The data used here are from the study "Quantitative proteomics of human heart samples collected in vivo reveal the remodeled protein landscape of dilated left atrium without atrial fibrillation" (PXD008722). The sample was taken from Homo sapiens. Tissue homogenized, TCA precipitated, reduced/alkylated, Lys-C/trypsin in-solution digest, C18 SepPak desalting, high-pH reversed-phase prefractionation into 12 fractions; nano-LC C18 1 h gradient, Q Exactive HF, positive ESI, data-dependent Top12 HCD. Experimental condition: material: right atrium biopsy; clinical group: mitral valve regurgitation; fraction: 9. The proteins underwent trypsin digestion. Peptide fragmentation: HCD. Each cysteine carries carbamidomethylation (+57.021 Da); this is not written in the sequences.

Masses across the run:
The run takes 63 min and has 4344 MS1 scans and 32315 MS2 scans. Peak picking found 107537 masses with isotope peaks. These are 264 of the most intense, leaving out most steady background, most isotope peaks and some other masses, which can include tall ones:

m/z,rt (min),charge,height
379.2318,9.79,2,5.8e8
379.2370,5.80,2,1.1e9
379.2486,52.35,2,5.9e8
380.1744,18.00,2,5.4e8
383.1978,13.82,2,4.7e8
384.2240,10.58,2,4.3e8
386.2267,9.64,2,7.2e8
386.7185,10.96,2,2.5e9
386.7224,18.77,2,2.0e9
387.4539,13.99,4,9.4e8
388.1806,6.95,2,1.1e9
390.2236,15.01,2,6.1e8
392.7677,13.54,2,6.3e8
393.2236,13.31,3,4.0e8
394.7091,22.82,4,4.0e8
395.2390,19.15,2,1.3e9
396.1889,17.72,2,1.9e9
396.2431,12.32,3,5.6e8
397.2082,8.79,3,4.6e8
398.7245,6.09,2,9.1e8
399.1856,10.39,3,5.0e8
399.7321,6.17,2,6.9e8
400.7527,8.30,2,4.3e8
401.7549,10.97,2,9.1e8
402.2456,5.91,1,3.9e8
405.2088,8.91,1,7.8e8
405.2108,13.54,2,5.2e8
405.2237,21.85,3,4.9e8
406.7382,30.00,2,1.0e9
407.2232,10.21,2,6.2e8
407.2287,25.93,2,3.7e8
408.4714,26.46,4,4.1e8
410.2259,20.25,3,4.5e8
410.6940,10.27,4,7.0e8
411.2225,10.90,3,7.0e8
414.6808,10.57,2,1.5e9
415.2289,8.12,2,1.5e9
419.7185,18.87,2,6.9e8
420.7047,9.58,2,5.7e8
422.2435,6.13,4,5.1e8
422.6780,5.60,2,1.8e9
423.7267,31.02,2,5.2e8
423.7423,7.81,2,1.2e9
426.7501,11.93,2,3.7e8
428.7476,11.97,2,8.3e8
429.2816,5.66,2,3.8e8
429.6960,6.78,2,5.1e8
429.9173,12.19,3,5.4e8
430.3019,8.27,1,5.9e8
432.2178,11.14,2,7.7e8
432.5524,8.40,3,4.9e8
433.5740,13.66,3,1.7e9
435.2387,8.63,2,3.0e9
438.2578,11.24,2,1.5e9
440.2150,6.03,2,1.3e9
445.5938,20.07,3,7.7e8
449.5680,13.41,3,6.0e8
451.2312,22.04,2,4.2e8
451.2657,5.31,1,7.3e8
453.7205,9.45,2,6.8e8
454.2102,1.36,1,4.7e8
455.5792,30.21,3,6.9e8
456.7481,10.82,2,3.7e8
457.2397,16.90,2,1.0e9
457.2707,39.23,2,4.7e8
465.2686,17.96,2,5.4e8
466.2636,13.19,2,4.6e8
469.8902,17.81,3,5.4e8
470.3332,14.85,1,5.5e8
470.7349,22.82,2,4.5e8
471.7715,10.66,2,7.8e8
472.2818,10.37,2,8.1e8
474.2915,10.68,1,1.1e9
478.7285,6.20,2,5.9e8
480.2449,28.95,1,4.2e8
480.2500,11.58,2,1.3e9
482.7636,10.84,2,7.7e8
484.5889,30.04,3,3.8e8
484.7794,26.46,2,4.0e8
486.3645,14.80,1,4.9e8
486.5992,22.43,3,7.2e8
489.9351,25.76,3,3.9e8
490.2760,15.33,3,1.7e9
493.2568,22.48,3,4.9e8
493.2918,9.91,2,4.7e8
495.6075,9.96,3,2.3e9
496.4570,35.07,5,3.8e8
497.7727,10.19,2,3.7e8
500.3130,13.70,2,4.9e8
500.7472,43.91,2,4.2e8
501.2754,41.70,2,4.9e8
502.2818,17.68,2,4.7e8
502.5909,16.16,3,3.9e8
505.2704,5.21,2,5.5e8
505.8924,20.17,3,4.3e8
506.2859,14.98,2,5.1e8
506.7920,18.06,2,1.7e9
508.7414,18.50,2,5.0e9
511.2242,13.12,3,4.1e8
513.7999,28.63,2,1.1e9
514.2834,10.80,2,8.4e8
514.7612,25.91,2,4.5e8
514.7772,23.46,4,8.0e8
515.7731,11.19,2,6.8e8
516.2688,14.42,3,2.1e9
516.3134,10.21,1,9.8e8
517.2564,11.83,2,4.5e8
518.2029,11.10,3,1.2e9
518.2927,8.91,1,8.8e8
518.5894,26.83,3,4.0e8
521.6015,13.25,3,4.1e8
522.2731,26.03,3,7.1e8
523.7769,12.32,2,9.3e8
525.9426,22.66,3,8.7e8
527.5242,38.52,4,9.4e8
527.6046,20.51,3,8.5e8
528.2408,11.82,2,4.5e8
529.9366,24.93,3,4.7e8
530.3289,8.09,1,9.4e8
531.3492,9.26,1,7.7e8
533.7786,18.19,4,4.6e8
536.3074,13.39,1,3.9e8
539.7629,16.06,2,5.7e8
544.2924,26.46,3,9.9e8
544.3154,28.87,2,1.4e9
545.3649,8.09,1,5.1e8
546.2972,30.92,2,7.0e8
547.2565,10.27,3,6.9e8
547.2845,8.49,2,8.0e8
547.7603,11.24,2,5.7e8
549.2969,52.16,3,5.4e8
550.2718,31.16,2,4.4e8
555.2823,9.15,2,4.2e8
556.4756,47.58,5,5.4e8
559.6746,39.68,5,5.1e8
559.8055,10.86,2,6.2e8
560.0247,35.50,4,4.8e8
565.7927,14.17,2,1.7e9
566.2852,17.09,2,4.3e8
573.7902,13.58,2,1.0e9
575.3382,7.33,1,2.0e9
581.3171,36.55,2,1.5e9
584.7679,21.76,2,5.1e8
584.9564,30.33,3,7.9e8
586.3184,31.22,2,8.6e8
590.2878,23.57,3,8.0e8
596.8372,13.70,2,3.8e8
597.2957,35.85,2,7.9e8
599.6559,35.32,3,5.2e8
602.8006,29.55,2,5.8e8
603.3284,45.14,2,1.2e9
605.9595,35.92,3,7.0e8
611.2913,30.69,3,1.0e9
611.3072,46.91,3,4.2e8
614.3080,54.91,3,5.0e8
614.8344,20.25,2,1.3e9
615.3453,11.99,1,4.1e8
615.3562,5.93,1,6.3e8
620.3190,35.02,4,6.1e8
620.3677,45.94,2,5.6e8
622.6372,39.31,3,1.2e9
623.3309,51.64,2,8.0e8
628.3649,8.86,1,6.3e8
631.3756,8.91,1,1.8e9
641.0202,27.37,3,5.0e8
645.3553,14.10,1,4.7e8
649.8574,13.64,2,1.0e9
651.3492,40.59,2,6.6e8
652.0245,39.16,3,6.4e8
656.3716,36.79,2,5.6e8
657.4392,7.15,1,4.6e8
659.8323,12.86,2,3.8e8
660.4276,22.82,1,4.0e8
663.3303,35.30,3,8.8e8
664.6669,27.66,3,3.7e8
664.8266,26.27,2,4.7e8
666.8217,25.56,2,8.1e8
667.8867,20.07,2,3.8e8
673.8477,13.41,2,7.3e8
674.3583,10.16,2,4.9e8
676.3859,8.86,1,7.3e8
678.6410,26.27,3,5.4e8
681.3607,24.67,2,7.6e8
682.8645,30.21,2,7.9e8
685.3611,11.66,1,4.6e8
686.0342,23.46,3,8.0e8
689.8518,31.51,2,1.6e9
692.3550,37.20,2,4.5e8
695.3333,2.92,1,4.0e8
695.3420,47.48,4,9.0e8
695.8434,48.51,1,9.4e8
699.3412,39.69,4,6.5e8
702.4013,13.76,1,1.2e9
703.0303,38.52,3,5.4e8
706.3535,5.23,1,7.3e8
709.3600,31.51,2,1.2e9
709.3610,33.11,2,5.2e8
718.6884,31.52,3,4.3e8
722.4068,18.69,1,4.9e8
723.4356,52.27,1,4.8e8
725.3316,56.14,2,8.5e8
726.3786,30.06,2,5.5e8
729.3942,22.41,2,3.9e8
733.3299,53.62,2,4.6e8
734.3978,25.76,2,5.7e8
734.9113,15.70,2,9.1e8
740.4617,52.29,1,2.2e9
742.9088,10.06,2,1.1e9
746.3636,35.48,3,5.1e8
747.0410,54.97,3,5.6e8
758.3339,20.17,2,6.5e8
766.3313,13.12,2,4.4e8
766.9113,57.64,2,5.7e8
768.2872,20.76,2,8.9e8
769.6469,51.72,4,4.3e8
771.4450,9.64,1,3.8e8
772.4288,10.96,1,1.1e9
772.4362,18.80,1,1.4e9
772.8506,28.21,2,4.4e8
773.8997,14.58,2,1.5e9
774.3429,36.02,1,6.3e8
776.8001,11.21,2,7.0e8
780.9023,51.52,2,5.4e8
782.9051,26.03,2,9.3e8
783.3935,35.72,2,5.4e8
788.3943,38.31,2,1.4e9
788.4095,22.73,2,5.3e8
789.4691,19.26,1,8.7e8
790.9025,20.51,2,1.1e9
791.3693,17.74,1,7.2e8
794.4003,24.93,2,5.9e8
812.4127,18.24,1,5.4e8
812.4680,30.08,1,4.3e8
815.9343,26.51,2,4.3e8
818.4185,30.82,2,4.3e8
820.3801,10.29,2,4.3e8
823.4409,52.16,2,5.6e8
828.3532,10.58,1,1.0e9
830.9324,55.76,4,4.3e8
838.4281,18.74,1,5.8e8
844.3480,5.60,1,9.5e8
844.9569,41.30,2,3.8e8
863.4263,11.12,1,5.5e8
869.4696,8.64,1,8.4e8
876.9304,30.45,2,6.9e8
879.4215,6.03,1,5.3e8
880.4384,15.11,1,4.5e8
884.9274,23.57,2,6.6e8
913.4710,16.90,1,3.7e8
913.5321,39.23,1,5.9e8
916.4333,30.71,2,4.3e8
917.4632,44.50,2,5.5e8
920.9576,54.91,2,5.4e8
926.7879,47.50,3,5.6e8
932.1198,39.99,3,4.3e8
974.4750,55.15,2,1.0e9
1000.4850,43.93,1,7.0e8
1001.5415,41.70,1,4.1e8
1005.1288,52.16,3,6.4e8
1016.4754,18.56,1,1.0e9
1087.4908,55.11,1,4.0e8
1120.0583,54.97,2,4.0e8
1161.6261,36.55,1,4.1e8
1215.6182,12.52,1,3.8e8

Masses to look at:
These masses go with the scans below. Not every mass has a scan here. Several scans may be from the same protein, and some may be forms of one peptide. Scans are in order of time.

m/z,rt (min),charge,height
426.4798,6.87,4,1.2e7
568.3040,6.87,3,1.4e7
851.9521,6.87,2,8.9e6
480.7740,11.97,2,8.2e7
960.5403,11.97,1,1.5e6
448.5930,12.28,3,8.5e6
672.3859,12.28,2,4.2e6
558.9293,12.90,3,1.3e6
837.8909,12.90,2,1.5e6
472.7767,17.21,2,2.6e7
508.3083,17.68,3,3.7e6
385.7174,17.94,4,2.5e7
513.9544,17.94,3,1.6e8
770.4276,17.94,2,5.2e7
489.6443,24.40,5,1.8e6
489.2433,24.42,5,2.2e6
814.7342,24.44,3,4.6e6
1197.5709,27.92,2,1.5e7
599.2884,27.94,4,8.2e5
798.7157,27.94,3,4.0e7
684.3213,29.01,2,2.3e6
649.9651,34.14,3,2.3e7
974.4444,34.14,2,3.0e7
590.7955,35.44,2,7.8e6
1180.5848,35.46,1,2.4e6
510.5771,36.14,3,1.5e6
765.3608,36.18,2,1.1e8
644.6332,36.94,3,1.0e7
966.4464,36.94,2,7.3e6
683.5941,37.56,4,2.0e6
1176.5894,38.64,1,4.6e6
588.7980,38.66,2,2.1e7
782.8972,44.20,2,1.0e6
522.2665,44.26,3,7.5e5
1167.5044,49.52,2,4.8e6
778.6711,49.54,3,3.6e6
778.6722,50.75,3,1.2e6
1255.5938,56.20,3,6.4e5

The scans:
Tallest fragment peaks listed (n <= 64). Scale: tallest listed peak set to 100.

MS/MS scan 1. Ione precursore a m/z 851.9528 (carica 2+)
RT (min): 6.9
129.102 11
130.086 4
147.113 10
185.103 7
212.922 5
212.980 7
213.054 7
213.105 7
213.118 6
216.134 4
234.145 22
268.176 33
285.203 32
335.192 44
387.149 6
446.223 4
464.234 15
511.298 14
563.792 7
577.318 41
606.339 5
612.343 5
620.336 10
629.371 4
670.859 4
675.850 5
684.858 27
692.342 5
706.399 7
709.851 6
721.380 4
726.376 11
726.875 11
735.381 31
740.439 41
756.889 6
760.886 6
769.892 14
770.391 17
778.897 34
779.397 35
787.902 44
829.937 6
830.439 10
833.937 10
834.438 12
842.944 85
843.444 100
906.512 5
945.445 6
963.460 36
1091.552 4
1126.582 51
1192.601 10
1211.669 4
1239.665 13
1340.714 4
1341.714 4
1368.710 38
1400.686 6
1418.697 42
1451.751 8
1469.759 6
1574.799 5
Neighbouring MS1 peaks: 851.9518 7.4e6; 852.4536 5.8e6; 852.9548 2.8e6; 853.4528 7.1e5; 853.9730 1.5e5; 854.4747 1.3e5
Fragment ions:
147.113 → y1
234.145 → y2
335.192 → y3
464.234 → y4
577.318 → y5
692.342 → y6
963.460 → y9
1091.552 → y10
1192.601 → y11
1418.697 → y13
709.851 → y13++
1574.799 → y14
787.902 → y14++
285.203 → b2
511.298 → b4
612.343 → b5
740.439 → b6
1126.582 → b10
563.792 → b10++
1239.665 → b11
620.336 → b11++
1368.710 → b12
684.858 → b12++
1469.759 → b13
735.381 → b13++
778.897 → b14++
129.102 → y1-H2O
130.086 → y1-NH3
216.134 → y2-H2O
446.223 → y4-H2O
945.445 → y9-H2O
1400.686 → y13-H2O
779.397 → y14-NH3++
268.176 → b2-NH3
906.512 → b8-H2O
675.850 → b12-H2O++
1451.751 → b13-H2O
726.376 → b13-H2O++
726.875 → b13-NH3++
769.892 → b14-H2O++
770.391 → b14-NH3++
1211.669 → a11
1340.714 → a12
842.944 → precursor-H2O++
843.444 → precursor-NH3++
387.149 → int. PSSD
1341.714 → a12 iso1
Top candidate: KRPETKPSSDLETSK
Match confidence: 0.99
From: Protein FAM114A2 (FAM114A2, Q9NRY5)

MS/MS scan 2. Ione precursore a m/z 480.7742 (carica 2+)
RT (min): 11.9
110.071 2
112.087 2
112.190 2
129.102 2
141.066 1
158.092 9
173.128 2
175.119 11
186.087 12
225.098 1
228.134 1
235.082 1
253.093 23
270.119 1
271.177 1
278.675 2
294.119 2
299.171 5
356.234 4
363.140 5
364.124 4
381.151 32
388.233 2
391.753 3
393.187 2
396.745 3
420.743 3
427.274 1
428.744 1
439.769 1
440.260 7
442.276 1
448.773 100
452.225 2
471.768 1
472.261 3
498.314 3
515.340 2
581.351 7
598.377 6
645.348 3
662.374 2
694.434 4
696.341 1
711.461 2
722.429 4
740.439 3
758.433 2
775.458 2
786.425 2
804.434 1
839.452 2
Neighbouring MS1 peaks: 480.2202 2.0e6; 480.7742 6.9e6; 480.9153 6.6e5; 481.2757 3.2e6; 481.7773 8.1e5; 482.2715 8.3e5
Fragment ions:
175.119 → y1
515.340 → y4
662.374 → y5
775.458 → y6
388.233 → y6++
186.087 → b2
299.171 → b3
786.425 → b7
427.274 → y3-NH3
498.314 → y4-NH3
598.377 → y5-CH4SO
645.348 → y5-NH3
711.461 → y6-CH4SO
758.433 → y6-NH3
356.234 → y6-CH4SO++
722.429 → b7-CH4SO
158.092 → a2
271.177 → a3
448.773 → precursor-CH4SO++
471.768 → precursor-H2O++
472.261 → precursor-NH3++
112.087 → Imm-R-NH3
Top candidate: NAIM[Oxidation]AIRR
Match confidence: 0.99
From: Isocitrate dehydrogenase [NAD] subunit gamma, mitochondrial (IDH3G, P51553)

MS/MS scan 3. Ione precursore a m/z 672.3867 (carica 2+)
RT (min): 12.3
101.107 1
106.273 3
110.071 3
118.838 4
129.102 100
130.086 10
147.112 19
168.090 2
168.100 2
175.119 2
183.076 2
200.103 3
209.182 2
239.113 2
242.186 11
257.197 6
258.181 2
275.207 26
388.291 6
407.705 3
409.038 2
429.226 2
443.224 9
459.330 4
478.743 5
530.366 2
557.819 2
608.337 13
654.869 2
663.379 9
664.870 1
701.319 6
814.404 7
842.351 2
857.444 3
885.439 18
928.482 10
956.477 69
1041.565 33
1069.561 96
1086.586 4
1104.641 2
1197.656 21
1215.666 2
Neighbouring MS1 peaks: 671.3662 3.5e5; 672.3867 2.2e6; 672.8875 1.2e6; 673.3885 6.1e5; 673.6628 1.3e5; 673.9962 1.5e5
Fragment ions:
147.112 → y1
275.207 → y2
388.291 → y3
459.330 → y4
530.366 → y5
200.103 → b2
701.319 → b6
814.404 → b7
407.705 → b7++
885.439 → b8
443.224 → b8++
956.477 → b9
478.743 → b9++
1069.561 → b10
1197.656 → b11
129.102 → y1-H2O
130.086 → y1-NH3
257.197 → y2-H2O
258.181 → y2-NH3
183.076 → b2-NH3
857.444 → a8
928.482 → a9
1041.565 → a10
663.379 → precursor-H2O++
242.186 → int. LK
101.107 → Imm-K
Top candidate: AQSREQ[Deamidated]LAALKK
Match confidence: 0.90
From: ATPase inhibitor, mitochondrial (ATP5IF1, Q9UII2)

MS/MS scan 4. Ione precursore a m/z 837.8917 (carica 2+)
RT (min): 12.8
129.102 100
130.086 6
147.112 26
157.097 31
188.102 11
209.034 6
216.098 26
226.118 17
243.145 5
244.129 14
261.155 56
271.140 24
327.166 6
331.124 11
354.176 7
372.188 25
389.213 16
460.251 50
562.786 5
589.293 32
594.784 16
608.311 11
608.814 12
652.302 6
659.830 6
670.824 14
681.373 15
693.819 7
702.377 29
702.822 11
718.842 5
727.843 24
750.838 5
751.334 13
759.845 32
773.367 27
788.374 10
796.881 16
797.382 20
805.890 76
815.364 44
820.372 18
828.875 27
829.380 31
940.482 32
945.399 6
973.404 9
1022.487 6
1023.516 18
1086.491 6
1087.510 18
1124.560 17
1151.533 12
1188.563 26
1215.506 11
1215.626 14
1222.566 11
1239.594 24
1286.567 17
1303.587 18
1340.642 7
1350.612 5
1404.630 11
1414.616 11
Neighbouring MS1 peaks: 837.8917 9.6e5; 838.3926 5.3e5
Fragment ions:
147.112 → y1
261.155 → y2
389.213 → y3
460.251 → y4
589.293 → y5
702.377 → y6
940.482 → y8
1087.510 → y9
1188.563 → y10
594.784 → y10++
1303.587 → y11
652.302 → y11++
1404.630 → y12
702.822 → y12++
759.845 → y13++
157.097 → b2
271.140 → b3
372.188 → b4
973.404 → b9
1086.491 → b10
1286.567 → b12
1414.616 → b13
130.086 → y1-NH3
244.129 → y2-NH3
1023.516 → y9-CH4SO
1124.560 → y10-CH4SO
562.786 → y10-CH4SO++
1239.594 → y11-CH4SO
1340.642 → y12-CH4SO
670.824 → y12-CH4SO++
693.819 → y12-H2O++
727.843 → y13-CH4SO++
750.838 → y13-H2O++
751.334 → y13-NH3++
354.176 → b4-H2O
1022.487 → b10-CH4SO
1151.533 → b11-CH4SO
1222.566 → b12-CH4SO
129.102 → a2
243.145 → a3
805.890 → precursor-CH4SO++
829.380 → precursor-NH3++
188.102 → int. NT-CO
216.098 → int. NT
331.124 → int. NTD
Top candidate: GVNTDTM[Oxidation]THLEAQNK
Match confidence: 0.99
From: LIM domain-binding protein 3 (LDB3, O75112)

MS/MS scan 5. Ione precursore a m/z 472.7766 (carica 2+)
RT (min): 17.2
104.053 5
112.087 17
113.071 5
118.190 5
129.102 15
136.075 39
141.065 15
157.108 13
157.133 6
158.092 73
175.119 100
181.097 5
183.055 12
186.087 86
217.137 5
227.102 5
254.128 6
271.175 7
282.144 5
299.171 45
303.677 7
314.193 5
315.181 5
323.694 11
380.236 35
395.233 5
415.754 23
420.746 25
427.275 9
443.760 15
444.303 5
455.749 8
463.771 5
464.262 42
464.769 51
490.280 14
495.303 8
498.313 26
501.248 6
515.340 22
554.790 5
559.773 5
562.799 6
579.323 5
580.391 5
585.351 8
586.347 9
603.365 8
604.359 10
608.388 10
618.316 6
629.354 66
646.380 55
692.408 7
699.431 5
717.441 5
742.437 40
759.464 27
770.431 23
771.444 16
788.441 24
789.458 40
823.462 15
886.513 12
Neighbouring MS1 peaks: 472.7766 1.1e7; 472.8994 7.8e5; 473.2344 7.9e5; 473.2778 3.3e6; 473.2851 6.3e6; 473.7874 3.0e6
Against scan 2, the neutral mass is about 16.00 Da lighter. Recurring here: scan 2's b2, b3, y1 and y4. Shifted by that mass, divided by the ion's charge: that scan's b7 to 770.431, y5 to 646.380, y6 to 759.464, y6++ to 380.236.
Fragment ions:
175.119 → y1
444.303 → y3
515.340 → y4
646.380 → y5
323.694 → y5++
759.464 → y6
380.236 → y6++
415.754 → y7++
186.087 → b2
299.171 → b3
501.248 → b5
770.431 → b7
157.108 → y1-H2O
314.193 → y2-NH3
427.275 → y3-NH3
498.313 → y4-NH3
629.354 → y5-NH3
315.181 → y5-NH3++
742.437 → y6-NH3
282.144 → b3-NH3
158.092 → a2
271.175 → a3
463.771 → precursor-H2O++
464.262 → precursor-NH3++
104.053 → Imm-M
112.087 → Imm-R-NH3
Top candidate: NAIMAIRR
Match confidence: 0.99
From: Isocitrate dehydrogenase [NAD] subunit gamma, mitochondrial (IDH3G, P51553)
Probable second peptide in the scan: RPLQLYR (2+), giving b4 495.303, y4 579.323, b5 608.388, y5 692.408, b6 771.444, y6 789.458

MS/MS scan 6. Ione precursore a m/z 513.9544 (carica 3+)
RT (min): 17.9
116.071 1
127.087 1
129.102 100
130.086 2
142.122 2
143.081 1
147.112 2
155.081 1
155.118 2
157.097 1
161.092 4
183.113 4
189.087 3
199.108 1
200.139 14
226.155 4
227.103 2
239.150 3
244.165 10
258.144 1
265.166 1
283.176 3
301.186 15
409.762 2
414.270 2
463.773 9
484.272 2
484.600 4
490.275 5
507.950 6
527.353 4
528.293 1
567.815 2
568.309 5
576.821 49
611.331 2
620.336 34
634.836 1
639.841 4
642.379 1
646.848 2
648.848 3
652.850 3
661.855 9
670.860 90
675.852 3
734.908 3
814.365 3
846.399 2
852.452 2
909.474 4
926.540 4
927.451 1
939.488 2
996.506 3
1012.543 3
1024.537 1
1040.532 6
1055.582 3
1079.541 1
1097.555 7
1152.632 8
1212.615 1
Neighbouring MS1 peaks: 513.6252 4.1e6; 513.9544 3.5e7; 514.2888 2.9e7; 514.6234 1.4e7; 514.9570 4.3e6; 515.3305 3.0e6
Fragment ions:
147.112 → y1
244.165 → y2
414.270 → y4
527.353 → y5
642.379 → y6
926.540 → y9
463.773 → y9++
1055.582 → y10
528.293 → y10++
1152.632 → y11
576.821 → y11++
670.860 → y13++
734.908 → y14++
490.275 → y14+++
200.139 → b2
301.186 → b3
620.336 → b12++
648.848 → b13++
129.102 → y1-H2O
130.086 → y1-NH3
226.155 → y2-H2O
567.815 → y11-H2O++
568.309 → y11-NH3++
661.855 → y13-H2O++
183.113 → b2-NH3
283.176 → b3-H2O
611.331 → b12-H2O++
639.841 → b13-H2O++
507.950 → precursor-H2O+++
127.087 → int. GP-CO
155.081 → int. GP
161.092 → int. TS-CO
189.087 → int. TS
199.108 → int. PE-CO
227.103 → int. PE
Top candidate: AKTSPEGARDLLGPK
Match confidence: 0.99
From: LIM domain-binding protein 3 (LDB3, O75112)

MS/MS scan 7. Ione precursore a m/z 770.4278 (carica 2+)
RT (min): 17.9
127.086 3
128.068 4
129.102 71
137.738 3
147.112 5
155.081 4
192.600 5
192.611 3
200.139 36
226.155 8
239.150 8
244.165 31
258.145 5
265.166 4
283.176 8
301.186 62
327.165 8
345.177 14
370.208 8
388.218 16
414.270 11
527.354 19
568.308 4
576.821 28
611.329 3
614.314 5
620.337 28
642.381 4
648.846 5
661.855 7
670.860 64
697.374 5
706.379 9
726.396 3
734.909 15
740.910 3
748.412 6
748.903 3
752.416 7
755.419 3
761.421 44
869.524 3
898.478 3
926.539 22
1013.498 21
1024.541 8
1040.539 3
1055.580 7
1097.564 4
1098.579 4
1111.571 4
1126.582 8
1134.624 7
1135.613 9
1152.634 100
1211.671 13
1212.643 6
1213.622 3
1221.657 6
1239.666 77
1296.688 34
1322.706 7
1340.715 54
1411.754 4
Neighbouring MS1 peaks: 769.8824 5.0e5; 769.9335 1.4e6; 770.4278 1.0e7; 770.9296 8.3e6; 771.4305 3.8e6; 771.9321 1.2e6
The same neutral mass as scan 6, in a different charge state and at about the same time. Recurring here: scan 6's y5, y6, y9, y10, y11, y11++, y13++ and y14++.
Fragment ions:
147.112 → y1
244.165 → y2
414.270 → y4
527.354 → y5
642.381 → y6
869.524 → y8
926.539 → y9
1055.580 → y10
1152.634 → y11
576.821 → y11++
1340.715 → y13
670.860 → y13++
734.909 → y14++
200.139 → b2
301.186 → b3
388.218 → b4
614.314 → b6
898.478 → b9
1013.498 → b10
1126.582 → b11
1239.666 → b12
620.337 → b12++
1296.688 → b13
648.846 → b13++
697.374 → b14++
129.102 → y1-H2O
226.155 → y2-H2O
1134.624 → y11-H2O
1135.613 → y11-NH3
568.308 → y11-NH3++
1322.706 → y13-H2O
661.855 → y13-H2O++
726.396 → y14-NH3++
283.176 → b3-H2O
370.208 → b4-H2O
327.165 → b7-H2O++
1221.657 → b12-H2O
611.329 → b12-H2O++
1211.671 → a12
761.421 → precursor-H2O++
127.086 → int. GP-CO
155.081 → int. GP
Top candidate: AKTSPEGARDLLGPK
Match confidence: 0.99
From: LIM domain-binding protein 3 (LDB3, O75112)

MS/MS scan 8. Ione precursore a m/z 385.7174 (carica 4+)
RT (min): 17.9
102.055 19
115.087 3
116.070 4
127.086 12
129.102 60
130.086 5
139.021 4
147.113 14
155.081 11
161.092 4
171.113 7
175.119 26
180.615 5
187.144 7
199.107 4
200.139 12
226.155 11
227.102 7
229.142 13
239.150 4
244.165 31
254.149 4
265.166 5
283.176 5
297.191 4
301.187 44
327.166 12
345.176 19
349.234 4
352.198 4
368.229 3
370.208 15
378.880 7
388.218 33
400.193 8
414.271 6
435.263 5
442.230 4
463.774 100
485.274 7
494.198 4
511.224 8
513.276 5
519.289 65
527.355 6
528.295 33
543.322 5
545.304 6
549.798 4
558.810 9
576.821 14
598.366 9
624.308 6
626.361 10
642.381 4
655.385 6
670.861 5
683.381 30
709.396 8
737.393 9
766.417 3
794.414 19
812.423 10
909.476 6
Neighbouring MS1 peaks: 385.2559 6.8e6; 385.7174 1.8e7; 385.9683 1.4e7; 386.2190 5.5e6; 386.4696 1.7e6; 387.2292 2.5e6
The same neutral mass as scan 7, at another charge and at about the same time. Shared peaks include scan 7's b4, y1, y2, y4, y5, y6, y11++ and y13++.
Fragment ions:
147.113 → y1
244.165 → y2
414.271 → y4
527.355 → y5
642.381 → y6
435.263 → y8++
463.774 → y9++
528.295 → y10++
576.821 → y11++
670.861 → y13++
200.139 → b2
301.187 → b3
388.218 → b4
485.274 → b5
129.102 → y1-H2O
130.086 → y1-NH3
226.155 → y2-H2O
519.289 → y10-H2O++
283.176 → b3-H2O
370.208 → b4-H2O
327.166 → b7-H2O++
127.086 → int. GP-CO
155.081 → int. GP
171.113 → int. LG
199.107 → int. PE-CO
227.102 → int. PE
400.193 → int. GARD
102.055 → Imm-E
Top candidate: AKTSPEGARDLLGPK
Match confidence: 0.99
From: LIM domain-binding protein 3 (LDB3, O75112)

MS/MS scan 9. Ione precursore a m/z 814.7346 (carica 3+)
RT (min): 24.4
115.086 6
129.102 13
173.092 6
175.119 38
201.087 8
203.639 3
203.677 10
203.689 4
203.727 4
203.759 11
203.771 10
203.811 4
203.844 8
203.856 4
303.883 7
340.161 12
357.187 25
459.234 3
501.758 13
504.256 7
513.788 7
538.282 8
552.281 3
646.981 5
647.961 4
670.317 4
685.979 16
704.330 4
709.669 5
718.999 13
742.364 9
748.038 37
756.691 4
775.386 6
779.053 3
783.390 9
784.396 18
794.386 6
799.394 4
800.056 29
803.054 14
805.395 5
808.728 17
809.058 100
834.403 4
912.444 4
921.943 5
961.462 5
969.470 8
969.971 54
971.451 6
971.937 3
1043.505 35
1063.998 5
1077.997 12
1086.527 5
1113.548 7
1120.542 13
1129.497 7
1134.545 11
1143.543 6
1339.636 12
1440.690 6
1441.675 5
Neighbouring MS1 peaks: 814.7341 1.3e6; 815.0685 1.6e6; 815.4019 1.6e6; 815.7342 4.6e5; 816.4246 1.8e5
Fragment ions:
175.119 → y1
775.386 → y6
912.444 → y7
969.470 → y8
1129.497 → y9
1339.636 → y11
670.317 → y11++
1440.690 → y12
969.971 → y17++
1043.505 → y18++
748.038 → y19+++
201.087 → b2
357.187 → b3
504.256 → b4
501.758 → b9++
552.281 → b10++
834.403 → b15++
971.451 → b17++
1077.997 → b19++
1134.545 → b20++
961.462 → y17-NH3++
340.161 → b3-NH3
1086.527 → b10-NH3
173.092 → a2
808.728 → precursor-H2O+++
809.058 → precursor-NH3+++
Top candidate: AERFPASSRTPLCGHCNNVIR
Match confidence: 0.99
From: LIM domain-binding protein 3 (LDB3, O75112)

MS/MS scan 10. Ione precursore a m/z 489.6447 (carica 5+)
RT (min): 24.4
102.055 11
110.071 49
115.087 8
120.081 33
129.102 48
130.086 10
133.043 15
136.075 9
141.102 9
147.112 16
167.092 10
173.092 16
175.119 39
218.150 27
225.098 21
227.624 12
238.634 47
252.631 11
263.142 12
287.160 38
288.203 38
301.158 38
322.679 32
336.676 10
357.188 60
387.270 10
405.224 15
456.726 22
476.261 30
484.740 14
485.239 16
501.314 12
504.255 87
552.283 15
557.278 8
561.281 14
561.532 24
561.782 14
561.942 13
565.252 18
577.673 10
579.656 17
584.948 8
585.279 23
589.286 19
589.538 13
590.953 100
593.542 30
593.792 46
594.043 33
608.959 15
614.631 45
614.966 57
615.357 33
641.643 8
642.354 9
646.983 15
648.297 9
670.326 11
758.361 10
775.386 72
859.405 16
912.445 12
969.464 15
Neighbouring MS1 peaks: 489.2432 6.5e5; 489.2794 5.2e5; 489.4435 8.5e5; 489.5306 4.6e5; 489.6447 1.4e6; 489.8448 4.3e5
Fragment ions:
175.119 → y1
288.203 → y2
387.270 → y3
501.314 → y4
615.357 → y5
775.386 → y6
912.445 → y7
456.726 → y7++
969.464 → y8
485.239 → y8++
565.252 → y9++
670.326 → y11++
561.942 → y14+++
590.953 → y15+++
614.631 → y16+++
646.983 → y17+++
357.188 → b3
504.255 → b4
252.631 → b4++
301.158 → b5++
336.676 → b6++
552.283 → b10++
758.361 → y6-NH3
173.092 → a2
476.261 → a4
102.055 → Imm-E
110.071 → Imm-H
120.081 → Imm-F
133.043 → Imm-C(cam)
614.966 → y16+++ iso1
Top candidate: AERFPASSRTPLCGHCNNVIR picked at isotope +2
Match confidence: 0.99
From: LIM domain-binding protein 3 (LDB3, O75112)

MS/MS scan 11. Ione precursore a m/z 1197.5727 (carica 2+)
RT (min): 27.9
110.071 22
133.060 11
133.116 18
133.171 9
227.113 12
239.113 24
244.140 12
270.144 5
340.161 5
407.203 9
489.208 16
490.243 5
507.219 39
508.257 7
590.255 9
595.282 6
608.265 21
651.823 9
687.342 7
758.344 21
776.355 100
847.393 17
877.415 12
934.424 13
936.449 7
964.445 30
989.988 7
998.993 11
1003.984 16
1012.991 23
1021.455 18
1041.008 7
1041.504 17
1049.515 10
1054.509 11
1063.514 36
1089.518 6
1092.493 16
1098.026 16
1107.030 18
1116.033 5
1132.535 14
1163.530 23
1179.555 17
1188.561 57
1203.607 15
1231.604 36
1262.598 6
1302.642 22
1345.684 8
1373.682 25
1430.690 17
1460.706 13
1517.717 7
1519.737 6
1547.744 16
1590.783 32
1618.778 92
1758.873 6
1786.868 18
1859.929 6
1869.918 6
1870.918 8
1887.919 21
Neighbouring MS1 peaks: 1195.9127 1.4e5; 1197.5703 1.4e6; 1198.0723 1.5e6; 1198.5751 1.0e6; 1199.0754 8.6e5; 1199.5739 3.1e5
Fragment ions:
507.219 → y4
608.265 → y5
776.355 → y7
847.393 → y8
934.424 → y9
1021.455 → y10
1092.493 → y11
1163.530 → y12
1262.598 → y13
1430.690 → y15
1517.717 → y16
244.140 → b2
877.415 → b8
964.445 → b9
1132.535 → b11
1231.604 → b12
1302.642 → b13
651.823 → b13++
1373.682 → b14
687.342 → b14++
1460.706 → b15
1547.744 → b16
1618.778 → b17
1786.868 → b19
1887.919 → b20
1012.991 → b21++
1063.514 → b22++
1107.030 → b23++
489.208 → y4-H2O
590.255 → y5-H2O
758.344 → y7-H2O
227.113 → b2-NH3
1869.918 → b20-H2O
1003.984 → b21-H2O++
1054.509 → b22-H2O++
1098.026 → b23-H2O++
936.449 → a9
1203.607 → a12
1345.684 → a14
1519.737 → a16
1590.783 → a17
1758.873 → a19
1859.929 → a20
1188.561 → precursor-H2O++
239.113 → int. TH
270.144 → int. PAT
340.161 → int. THT
407.203 → int. PATH
595.282 → int. PATHTS
110.071 → Imm-H
1870.918 → b20-H2O iso1
Top candidate: SRPQASSYSPAVAASSAPATHTSY
Match confidence: 0.99
From: a variant or close relative of LIM domain-binding protein 3 (LDB3, O75112)

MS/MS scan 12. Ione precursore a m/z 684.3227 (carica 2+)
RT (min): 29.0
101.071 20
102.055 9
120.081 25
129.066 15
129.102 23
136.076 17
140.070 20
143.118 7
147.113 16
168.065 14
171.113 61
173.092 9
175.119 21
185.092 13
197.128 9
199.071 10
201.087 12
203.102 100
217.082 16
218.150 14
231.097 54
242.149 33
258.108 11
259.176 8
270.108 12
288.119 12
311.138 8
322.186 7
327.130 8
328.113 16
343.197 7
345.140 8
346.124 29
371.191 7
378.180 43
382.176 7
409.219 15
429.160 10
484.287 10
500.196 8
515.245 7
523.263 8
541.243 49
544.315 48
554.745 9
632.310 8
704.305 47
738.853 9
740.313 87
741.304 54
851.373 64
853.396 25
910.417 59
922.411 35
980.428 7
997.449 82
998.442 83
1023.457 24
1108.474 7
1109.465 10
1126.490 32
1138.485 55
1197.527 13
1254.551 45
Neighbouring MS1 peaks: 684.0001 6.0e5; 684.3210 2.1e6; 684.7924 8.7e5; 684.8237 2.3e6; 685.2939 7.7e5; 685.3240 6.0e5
Fragment ions:
175.119 → y1
322.186 → y2
409.219 → y3
523.263 → y4
740.313 → y6
853.396 → y7
910.417 → y8
997.449 → y9
1126.490 → y10
1197.527 → y11
1254.551 → y12
171.113 → b2
242.149 → b3
371.191 → b4
515.245 → b6
980.428 → y9-NH3
1108.474 → y10-H2O
1109.465 → y10-NH3
554.745 → y10-H2O++
143.118 → a2
343.197 → a4
258.108 → int. GAQ[Deamidated]
270.108 → int. AQ[Deamidated]S-H2O
288.119 → int. AQ[Deamidated]S
345.140 → int. GAQ[Deamidated]S
120.081 → Imm-F
Top candidate: IGAQ[Deamidated]SGLGCNSFR
Match confidence: 0.99
From: Natriuretic peptides A (NPPA, P01160)

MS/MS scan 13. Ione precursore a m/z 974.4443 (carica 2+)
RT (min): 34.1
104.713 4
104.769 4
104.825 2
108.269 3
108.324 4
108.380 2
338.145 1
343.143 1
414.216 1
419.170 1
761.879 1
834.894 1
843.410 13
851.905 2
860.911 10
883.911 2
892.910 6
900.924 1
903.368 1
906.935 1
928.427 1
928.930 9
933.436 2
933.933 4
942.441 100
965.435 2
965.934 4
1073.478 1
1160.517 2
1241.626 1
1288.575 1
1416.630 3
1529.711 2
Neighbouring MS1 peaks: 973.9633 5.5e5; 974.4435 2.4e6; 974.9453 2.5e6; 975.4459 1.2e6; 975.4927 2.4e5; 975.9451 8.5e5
Fragment ions:
903.368 → y7
1073.478 → y9
1160.517 → y10
1288.575 → y11
1416.630 → y13
1529.711 → y14
843.410 → y15++
900.924 → y16++
419.170 → b3
883.911 → b16++
834.894 → y15-NH3++
942.441 → precursor-CH4SO++
965.435 → precursor-H2O++
965.934 → precursor-NH3++
Top candidate: M[Oxidation]DRIGAQSGLGCNSFRY
Match confidence: 0.99
From: Natriuretic peptides A (NPPA, P01160)

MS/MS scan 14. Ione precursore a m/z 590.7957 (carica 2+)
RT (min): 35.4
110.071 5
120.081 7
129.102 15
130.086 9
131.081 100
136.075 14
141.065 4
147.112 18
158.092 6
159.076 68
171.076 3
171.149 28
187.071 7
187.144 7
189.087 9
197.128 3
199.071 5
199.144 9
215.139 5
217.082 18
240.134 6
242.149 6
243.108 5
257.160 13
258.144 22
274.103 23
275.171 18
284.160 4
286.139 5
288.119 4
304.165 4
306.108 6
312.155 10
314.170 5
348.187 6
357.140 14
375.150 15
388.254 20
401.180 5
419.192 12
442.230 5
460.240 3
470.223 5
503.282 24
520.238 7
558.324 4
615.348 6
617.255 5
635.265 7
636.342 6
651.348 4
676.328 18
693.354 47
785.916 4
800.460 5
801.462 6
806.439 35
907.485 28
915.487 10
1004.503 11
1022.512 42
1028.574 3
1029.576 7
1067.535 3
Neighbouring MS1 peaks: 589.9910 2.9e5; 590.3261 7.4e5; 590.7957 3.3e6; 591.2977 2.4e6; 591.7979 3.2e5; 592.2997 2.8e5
Fragment ions:
147.112 → y1
275.171 → y2
388.254 → y3
503.282 → y4
693.354 → y5
806.439 → y6
907.485 → y7
1022.512 → y8
159.076 → b2
274.103 → b3
375.150 → b4
129.102 → y1-H2O
130.086 → y1-NH3
257.160 → y2-H2O
258.144 → y2-NH3
676.328 → y5-NH3
1004.503 → y8-H2O
141.065 → b2-H2O
357.140 → b4-H2O
470.223 → b5-H2O
131.081 → a2
187.071 → int. AD
187.144 → int. TL-CO
189.087 → int. DT-CO
197.128 → int. TL-H2O
199.071 → int. DT-H2O
215.139 → int. TL
217.082 → int. DT
242.149 → int. IQ
288.119 → int. ADT
304.165 → int. LW[Trp->Kynurenin]
306.108 → int. W[Trp->Kynurenin]D
419.192 → int. LW[Trp->Kynurenin]D
520.238 → int. DTLW[Trp->Kynurenin]
Top candidate: SADTLW[Trp->Kynurenin]DIQK
Match confidence: 0.90
From: L-lactate dehydrogenase B chain (LDHB, P07195)

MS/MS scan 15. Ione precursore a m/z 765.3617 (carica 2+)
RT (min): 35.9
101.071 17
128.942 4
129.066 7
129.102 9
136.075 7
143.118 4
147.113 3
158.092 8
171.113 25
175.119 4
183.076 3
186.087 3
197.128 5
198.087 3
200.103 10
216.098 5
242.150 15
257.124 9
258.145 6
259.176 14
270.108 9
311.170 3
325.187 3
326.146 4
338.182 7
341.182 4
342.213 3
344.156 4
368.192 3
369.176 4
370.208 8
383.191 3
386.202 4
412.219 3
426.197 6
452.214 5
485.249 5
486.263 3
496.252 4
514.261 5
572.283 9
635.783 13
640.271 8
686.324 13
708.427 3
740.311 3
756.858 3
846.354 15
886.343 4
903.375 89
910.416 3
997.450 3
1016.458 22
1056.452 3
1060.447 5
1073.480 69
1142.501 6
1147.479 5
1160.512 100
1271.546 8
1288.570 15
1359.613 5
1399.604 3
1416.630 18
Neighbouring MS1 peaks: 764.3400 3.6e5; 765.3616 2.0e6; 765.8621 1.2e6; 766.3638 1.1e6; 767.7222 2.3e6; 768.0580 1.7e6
Against scan 12, the neutral mass is about 162.08 Da heavier. Recurring here: that scan's b2 and b3. Moved by the same mass: that scan's y10 to 1288.570 (y11 here), y11 to 1359.613 (y12 here), y12 to 1416.630 (y13 here).
Fragment ions:
338.182 → y2
485.249 → y3
572.283 → y4
686.324 → y5
846.354 → y6
903.375 → y7
1016.458 → y8
1073.480 → y9
1160.512 → y10
1288.570 → y11
1359.613 → y12
1416.630 → y13
171.113 → b2
242.150 → b3
370.208 → b4
514.261 → b6
886.343 → y7-NH3
1056.452 → y9-NH3
1142.501 → y10-H2O
1271.546 → y11-NH3
635.783 → y11-H2O++
1399.604 → y13-NH3
496.252 → b6-H2O
143.118 → a2
342.213 → a4
486.263 → a6
129.066 → int. GA
198.087 → int. QS-H2O
200.103 → int. AQ
216.098 → int. QS
257.124 → int. GAQ
258.145 → int. SGL
344.156 → int. GAQS
386.202 → int. QSGL
101.071 → Imm-Q
136.075 → Imm-Y
Top candidate: IGAQSGLGCNSFRY
Match confidence: 0.99
From: Natriuretic peptides A (NPPA, P01160)

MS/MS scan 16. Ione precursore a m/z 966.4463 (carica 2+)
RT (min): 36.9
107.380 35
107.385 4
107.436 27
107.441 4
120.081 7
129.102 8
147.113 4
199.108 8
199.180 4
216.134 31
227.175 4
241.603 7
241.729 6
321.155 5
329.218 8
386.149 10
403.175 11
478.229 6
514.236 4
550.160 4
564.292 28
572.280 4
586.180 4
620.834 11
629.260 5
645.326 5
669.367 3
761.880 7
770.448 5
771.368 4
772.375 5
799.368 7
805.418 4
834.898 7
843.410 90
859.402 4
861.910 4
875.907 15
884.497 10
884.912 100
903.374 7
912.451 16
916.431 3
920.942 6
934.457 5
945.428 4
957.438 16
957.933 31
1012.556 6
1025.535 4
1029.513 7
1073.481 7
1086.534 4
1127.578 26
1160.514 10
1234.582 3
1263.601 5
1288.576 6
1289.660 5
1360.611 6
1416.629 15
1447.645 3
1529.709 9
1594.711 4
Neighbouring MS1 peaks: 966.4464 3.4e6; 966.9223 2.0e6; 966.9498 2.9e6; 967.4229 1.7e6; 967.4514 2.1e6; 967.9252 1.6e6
Compared with scan 13, the neutral mass is about 16.00 Da lighter. The peaks in common include that scan's y7, y9, y10, y11, y13, y14 and y15++. Shifted by that mass, divided by the ion's charge: scan 13's b3 to 403.175, b16++ to 875.907.
Fragment ions:
572.280 → y4
903.374 → y7
1073.481 → y9
1160.514 → y10
1288.576 → y11
1416.629 → y13
1529.709 → y14
843.410 → y15++
403.175 → b3
772.375 → b7
859.402 → b8
916.431 → b9
1029.513 → b10
1086.534 → b11
1360.611 → b13
1447.645 → b14
1594.711 → b15
875.907 → b16++
321.155 → y2-NH3
834.898 → y15-NH3++
386.149 → b3-NH3
957.438 → precursor-H2O++
957.933 → precursor-NH3++
120.081 → Imm-F
Top candidate: MDRIGAQSGLGCNSFRY
Match confidence: 0.99
From: Natriuretic peptides A (NPPA, P01160)

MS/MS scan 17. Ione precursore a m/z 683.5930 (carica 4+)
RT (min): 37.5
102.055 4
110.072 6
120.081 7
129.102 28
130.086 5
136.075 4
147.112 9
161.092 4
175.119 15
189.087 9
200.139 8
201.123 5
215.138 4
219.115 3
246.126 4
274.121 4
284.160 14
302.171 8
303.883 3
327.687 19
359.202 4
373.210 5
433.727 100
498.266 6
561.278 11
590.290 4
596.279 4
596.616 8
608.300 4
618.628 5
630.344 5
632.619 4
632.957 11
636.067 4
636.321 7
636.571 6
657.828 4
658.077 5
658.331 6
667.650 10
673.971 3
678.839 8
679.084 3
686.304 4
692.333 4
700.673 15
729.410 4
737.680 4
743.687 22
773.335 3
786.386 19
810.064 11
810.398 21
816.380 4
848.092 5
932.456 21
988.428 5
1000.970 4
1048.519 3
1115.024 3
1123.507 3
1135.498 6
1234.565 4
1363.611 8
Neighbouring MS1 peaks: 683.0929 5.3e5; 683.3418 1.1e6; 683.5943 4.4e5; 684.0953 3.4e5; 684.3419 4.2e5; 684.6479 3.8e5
Fragment ions:
175.119 → y1
498.266 → y4
327.687 → y5++
433.727 → y7++
561.278 → y14+++
618.628 → y16+++
1000.970 → y17++
667.650 → y17+++
700.673 → y18+++
1115.024 → y19++
743.687 → y19+++
786.386 → y20+++
810.064 → y21+++
636.067 → y22++++
657.828 → y23++++
189.087 → b2
302.171 → b3
373.210 → b4
630.344 → b6
729.410 → b7
1048.519 → b10
932.456 → b17++
284.160 → b3-H2O
161.092 → a2
678.839 → precursor-NH3++++
200.139 → int. AK
201.123 → int. SL
215.138 → int. TL
692.333 → int. PDRPPE
102.055 → Imm-E
120.081 → Imm-F
636.321 → y22++++ iso1
636.571 → y22++++ iso2
658.077 → y23++++ iso1
658.331 → y23++++ iso2
679.084 → precursor-NH3++++ iso1
810.398 → y21+++ iso1
Top candidate: TSLAKEVFGDTLNESRDPDRPPER picked at isotope +2
Match confidence: 0.99
From: BTB/POZ domain-containing protein KCTD12 (KCTD12, Q96CX2)

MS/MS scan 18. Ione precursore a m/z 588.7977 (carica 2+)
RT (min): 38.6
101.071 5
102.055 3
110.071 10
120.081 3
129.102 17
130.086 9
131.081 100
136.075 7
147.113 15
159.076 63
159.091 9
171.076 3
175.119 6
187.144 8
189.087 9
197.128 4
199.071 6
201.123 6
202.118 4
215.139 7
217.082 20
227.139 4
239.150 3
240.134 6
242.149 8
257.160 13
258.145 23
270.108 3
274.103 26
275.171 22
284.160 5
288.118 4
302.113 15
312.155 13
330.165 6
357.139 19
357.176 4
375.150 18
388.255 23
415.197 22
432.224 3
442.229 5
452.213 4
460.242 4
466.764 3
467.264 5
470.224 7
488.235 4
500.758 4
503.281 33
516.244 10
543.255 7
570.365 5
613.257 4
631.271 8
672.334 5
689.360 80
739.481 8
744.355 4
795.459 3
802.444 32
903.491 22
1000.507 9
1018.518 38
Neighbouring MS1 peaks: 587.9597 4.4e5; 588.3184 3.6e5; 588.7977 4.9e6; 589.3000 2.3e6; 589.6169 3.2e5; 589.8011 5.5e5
Relative to scan 14, this peptide measures about 4.00 Da lighter. Recurring here: that scan's b2, b3, b4, y1, y2, y3 and y4. Moved by the same mass: scan 14's y5 to 689.360, y6 to 802.444, y7 to 903.491, y8 to 1018.518.
Fragment ions:
147.113 → y1
275.171 → y2
388.255 → y3
503.281 → y4
689.360 → y5
802.444 → y6
903.491 → y7
1018.518 → y8
159.076 → b2
274.103 → b3
375.150 → b4
488.235 → b5
129.102 → y1-H2O
130.086 → y1-NH3
257.160 → y2-H2O
258.145 → y2-NH3
672.334 → y5-NH3
1000.507 → y8-H2O
500.758 → y8-H2O++
357.139 → b4-H2O
470.224 → b5-H2O
131.081 → a2
460.242 → a5
187.144 → int. TL-CO
189.087 → int. DT-CO
197.128 → int. TL-H2O
199.071 → int. DT-H2O
215.139 → int. TL
217.082 → int. DT
242.149 → int. IQ
270.108 → int. ADT-H2O
288.118 → int. ADT
302.113 → int. WD
312.155 → int. DTL-H2O
330.165 → int. DTL
357.176 → int. DIQ
415.197 → int. LWD
516.244 → int. DTLW
543.255 → int. WDIQ
101.071 → Imm-Q
159.091 → Imm-W
Top candidate: SADTLWDIQK
Match confidence: 0.99
From: L-lactate dehydrogenase B chain (LDHB, P07195)

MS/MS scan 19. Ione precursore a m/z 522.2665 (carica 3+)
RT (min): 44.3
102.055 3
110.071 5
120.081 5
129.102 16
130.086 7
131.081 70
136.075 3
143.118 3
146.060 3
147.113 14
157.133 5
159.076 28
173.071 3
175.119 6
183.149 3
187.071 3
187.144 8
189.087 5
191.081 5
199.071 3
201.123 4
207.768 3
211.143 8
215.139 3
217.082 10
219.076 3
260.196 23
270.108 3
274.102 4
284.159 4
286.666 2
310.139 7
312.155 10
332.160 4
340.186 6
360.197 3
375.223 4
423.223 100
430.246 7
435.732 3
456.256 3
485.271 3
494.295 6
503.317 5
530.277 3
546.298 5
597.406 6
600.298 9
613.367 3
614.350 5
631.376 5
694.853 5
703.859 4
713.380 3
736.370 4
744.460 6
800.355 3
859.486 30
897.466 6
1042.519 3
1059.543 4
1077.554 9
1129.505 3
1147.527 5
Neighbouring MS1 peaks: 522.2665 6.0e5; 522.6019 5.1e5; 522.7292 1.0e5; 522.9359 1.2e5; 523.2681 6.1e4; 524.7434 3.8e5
Compared with scan 18, the neutral mass is about 388.20 Da heavier. Recurring here: that scan's b2, b3 and y1. Shifted by that mass: scan 18's y5 to 1077.554 (y8 here).
Fragment ions:
147.113 → y1
260.196 → y2
375.223 → y3
503.317 → y4
631.376 → y5
744.460 → y6
859.486 → y7
430.246 → y7++
1077.554 → y8
703.859 → y11++
159.076 → b2
274.102 → b3
129.102 → y1-H2O
130.086 → y1-NH3
613.367 → y5-H2O
614.350 → y5-NH3
1059.543 → y8-H2O
530.277 → y8-H2O++
694.853 → y11-H2O++
131.081 → a2
187.071 → int. AD
187.144 → int. TL-CO
189.087 → int. DT-CO
199.071 → int. DT-H2O
215.139 → int. TL
217.082 → int. DT
332.160 → int. LW[Dioxidation]
485.271 → int. DIQK
Top candidate: SADTLW[Dioxidation]DIQKDLK
Match confidence: 0.90
From: L-lactate dehydrogenase B chain (LDHB, P07195)

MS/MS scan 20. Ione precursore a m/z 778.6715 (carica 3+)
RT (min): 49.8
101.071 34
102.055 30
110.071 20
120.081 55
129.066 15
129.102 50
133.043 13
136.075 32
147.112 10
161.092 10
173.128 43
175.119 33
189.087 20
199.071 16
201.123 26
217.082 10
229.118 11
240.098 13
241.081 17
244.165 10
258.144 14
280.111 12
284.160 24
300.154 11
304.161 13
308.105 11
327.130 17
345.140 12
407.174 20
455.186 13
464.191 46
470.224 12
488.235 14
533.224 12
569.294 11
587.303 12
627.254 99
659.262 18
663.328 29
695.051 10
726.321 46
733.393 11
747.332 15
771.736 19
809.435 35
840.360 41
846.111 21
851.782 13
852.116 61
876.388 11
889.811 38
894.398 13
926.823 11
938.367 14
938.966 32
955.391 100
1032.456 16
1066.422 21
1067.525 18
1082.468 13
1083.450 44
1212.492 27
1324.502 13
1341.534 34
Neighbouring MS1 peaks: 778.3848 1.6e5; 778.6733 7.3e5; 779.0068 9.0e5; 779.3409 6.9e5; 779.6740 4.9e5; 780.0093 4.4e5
Fragment ions:
175.119 → y1
304.161 → y2
464.191 → y3
627.254 → y4
726.321 → y5
840.360 → y6
955.391 → y7
1083.450 → y8
1212.492 → y9
1341.534 → y10
189.087 → b2
488.235 → b5
587.303 → b6
747.332 → b7
894.398 → b8
938.367 → y7-NH3
1066.422 → y8-NH3
533.224 → y8-H2O++
1324.502 → y10-NH3
284.160 → b3-H2O
470.224 → b5-H2O
569.294 → b6-H2O
876.388 → b8-H2O
161.092 → a2
173.128 → int. SL-CO
201.123 → int. SL
229.118 → int. VE
280.111 → int. CF-CO
300.154 → int. LAD
308.105 → int. CF
407.174 → int. VCF
101.071 → Imm-Q
102.055 → Imm-E
120.081 → Imm-F
133.043 → Imm-C(cam)
136.075 → Imm-Y
Top candidate: TSLADVCFVEEQN[Deamidated]NVYCER
Match confidence: 0.95
Other possibilities: TSLADVCFVEEQNN[Deamidated]VYCER 0.05
From: LIM domain-binding protein 3 (LDB3, O75112)

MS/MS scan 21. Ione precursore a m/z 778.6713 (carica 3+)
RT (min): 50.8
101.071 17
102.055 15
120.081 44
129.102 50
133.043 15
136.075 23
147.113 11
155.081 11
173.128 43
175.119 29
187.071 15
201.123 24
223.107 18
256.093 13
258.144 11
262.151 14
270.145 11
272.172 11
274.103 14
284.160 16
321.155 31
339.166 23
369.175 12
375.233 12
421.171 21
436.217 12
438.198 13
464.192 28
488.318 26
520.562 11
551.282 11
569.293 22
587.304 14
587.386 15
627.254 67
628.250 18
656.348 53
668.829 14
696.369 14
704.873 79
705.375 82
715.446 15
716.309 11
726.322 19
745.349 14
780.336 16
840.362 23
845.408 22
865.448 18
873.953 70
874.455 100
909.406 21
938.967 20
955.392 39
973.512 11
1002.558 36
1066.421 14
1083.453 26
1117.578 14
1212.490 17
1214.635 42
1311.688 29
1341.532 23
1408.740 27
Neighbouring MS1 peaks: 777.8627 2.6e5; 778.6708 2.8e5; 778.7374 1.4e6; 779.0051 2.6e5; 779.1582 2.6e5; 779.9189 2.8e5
The same precursor as scan 20. The peaks in common include that scan's y3, y4, y5, y6, y7, y8, y9 and y10.
Fragment ions:
175.119 → y1
464.192 → y3
627.254 → y4
726.322 → y5
840.362 → y6
955.392 → y7
1083.453 → y8
1212.490 → y9
1341.532 → y10
587.304 → b6
1066.421 → y8-NH3
284.160 → b3-H2O
569.293 → b6-H2O
101.071 → Imm-Q
102.055 → Imm-E
120.081 → Imm-F
133.043 → Imm-C(cam)
136.075 → Imm-Y
Top candidate: TSLADVCFVEEQN[Deamidated]NVYCER
Match confidence: 0.95
From: LIM domain-binding protein 3 (LDB3, O75112)

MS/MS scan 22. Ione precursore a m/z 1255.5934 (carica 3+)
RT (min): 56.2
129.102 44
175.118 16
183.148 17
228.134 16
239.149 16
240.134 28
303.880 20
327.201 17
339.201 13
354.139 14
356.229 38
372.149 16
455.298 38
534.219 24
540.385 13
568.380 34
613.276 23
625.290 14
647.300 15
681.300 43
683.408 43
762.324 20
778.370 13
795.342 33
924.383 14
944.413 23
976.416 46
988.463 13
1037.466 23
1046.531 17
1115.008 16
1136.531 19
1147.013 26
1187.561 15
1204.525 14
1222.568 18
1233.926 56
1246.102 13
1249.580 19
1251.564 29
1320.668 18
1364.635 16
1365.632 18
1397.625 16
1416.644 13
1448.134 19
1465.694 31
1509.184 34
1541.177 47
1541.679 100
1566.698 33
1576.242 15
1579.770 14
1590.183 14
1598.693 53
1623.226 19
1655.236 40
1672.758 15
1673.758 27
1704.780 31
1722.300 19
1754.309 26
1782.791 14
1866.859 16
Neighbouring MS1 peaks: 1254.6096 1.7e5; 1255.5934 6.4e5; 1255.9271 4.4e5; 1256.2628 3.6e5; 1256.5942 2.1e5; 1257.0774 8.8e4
Fragment ions:
175.118 → y1
613.276 → y4
976.416 → y16++
1147.013 → y19++
1204.525 → y20++
1397.625 → y23++
1541.177 → y26++
1598.693 → y27++
1655.236 → y28++
1704.780 → y29++
1754.309 → y30++
356.229 → b3
455.298 → b4
568.380 → b5
683.408 → b6
1576.242 → b28++
944.413 → y16-CH4SO++
1115.008 → y19-CH4SO++
1365.632 → y23-CH4SO++
1509.184 → y26-CH4SO++
1566.698 → y27-CH4SO++
1590.183 → y27-NH3++
1623.226 → y28-CH4SO++
1722.300 → y30-CH4SO++
239.149 → b2-H2O
240.134 → b2-NH3
339.201 → b3-NH3
540.385 → a5
1233.926 → precursor-CH4SO+++
1249.580 → precursor-NH3+++
327.201 → int. QVV
1541.679 → y26++ iso1
Top candidate: KQVVIDGETCLLDILDTAGQEEYSAMRDQYM[Oxidation]R picked at isotope +1
Match confidence: 0.85
From: GTPase KRas (KRAS, P01116) (or a close relative)

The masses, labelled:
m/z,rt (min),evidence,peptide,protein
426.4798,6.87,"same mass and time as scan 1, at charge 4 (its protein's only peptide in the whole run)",KRPETKPSSDLETSK,FAM114A2 (rests on one peptide)
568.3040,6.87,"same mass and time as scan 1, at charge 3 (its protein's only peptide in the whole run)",KRPETKPSSDLETSK,FAM114A2 (rests on one peptide)
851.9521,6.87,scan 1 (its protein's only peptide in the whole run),KRPETKPSSDLETSK,FAM114A2 (rests on one peptide)
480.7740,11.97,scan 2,NAIM[Oxidation]AIRR,IDH3G
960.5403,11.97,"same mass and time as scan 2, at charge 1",NAIM[Oxidation]AIRR,IDH3G
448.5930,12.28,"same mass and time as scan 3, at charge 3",AQSREQ[Deamidated]LAALKK,ATP5IF1
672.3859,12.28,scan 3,AQSREQ[Deamidated]LAALKK,ATP5IF1
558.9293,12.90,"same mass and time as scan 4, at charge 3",GVNTDTM[Oxidation]THLEAQNK,LDB3
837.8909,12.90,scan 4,GVNTDTM[Oxidation]THLEAQNK,LDB3
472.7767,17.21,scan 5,NAIMAIRR,IDH3G
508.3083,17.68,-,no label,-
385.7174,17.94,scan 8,AKTSPEGARDLLGPK,LDB3
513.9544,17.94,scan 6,AKTSPEGARDLLGPK,LDB3
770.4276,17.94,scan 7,AKTSPEGARDLLGPK,LDB3
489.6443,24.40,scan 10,AERFPASSRTPLCGHCNNVIR picked at isotope +2,LDB3
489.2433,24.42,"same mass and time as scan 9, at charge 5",AERFPASSRTPLCGHCNNVIR,LDB3
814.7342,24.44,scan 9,AERFPASSRTPLCGHCNNVIR,LDB3
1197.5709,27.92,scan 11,SRPQASSYSPAVAASSAPATHTSY,a variant or close relative of LDB3
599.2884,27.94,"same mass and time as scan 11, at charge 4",SRPQASSYSPAVAASSAPATHTSY,a variant or close relative of LDB3
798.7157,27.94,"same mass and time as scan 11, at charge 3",SRPQASSYSPAVAASSAPATHTSY,a variant or close relative of LDB3
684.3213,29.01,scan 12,IGAQ[Deamidated]SGLGCNSFR,NPPA
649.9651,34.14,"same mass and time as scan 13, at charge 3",M[Oxidation]DRIGAQSGLGCNSFRY,NPPA
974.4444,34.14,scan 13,M[Oxidation]DRIGAQSGLGCNSFRY,NPPA
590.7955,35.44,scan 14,SADTLW[Trp->Kynurenin]DIQK,LDHB
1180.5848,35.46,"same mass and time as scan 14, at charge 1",SADTLW[Trp->Kynurenin]DIQK,LDHB
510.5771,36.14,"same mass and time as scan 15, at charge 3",IGAQSGLGCNSFRY,NPPA
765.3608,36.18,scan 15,IGAQSGLGCNSFRY,NPPA
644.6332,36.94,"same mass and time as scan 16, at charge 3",MDRIGAQSGLGCNSFRY,NPPA
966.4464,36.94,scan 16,MDRIGAQSGLGCNSFRY,NPPA
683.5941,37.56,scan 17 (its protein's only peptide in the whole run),TSLAKEVFGDTLNESRDPDRPPER picked at isotope +2,KCTD12 (rests on one peptide)
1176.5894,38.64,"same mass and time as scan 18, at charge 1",SADTLWDIQK,LDHB
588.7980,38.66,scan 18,SADTLWDIQK,LDHB
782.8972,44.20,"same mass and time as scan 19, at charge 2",SADTLW[Dioxidation]DIQKDLK,LDHB
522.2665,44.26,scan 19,SADTLW[Dioxidation]DIQKDLK,LDHB
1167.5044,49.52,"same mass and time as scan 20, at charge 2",TSLADVCFVEEQN[Deamidated]NVYCER (site uncertain),LDB3
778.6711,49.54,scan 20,TSLADVCFVEEQN[Deamidated]NVYCER (site uncertain),LDB3
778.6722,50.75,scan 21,TSLADVCFVEEQN[Deamidated]NVYCER,LDB3
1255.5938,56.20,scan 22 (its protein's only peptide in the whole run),KQVVIDGETCLLDILDTAGQEEYSAMRDQYM[Oxidation]R picked at isotope +1,KRAS (or a close relative) (rests on one peptide)

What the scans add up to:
- Scans 4, 6, 7, 8, 9, 10, 11, 20 and 21: 5 peptides of LIM domain-binding protein 3 (LDB3, O75112) or of its close relatives.
- Scans 12, 13, 15 and 16: 3 peptides of Natriuretic peptides A (NPPA, P01160). These scans cover residues 135-151 of its 151 residues.
- Scans 14, 18 and 19: 2 peptides of L-lactate dehydrogenase B chain (LDHB, P07195). These scans cover residues 320-332 of its 334 residues.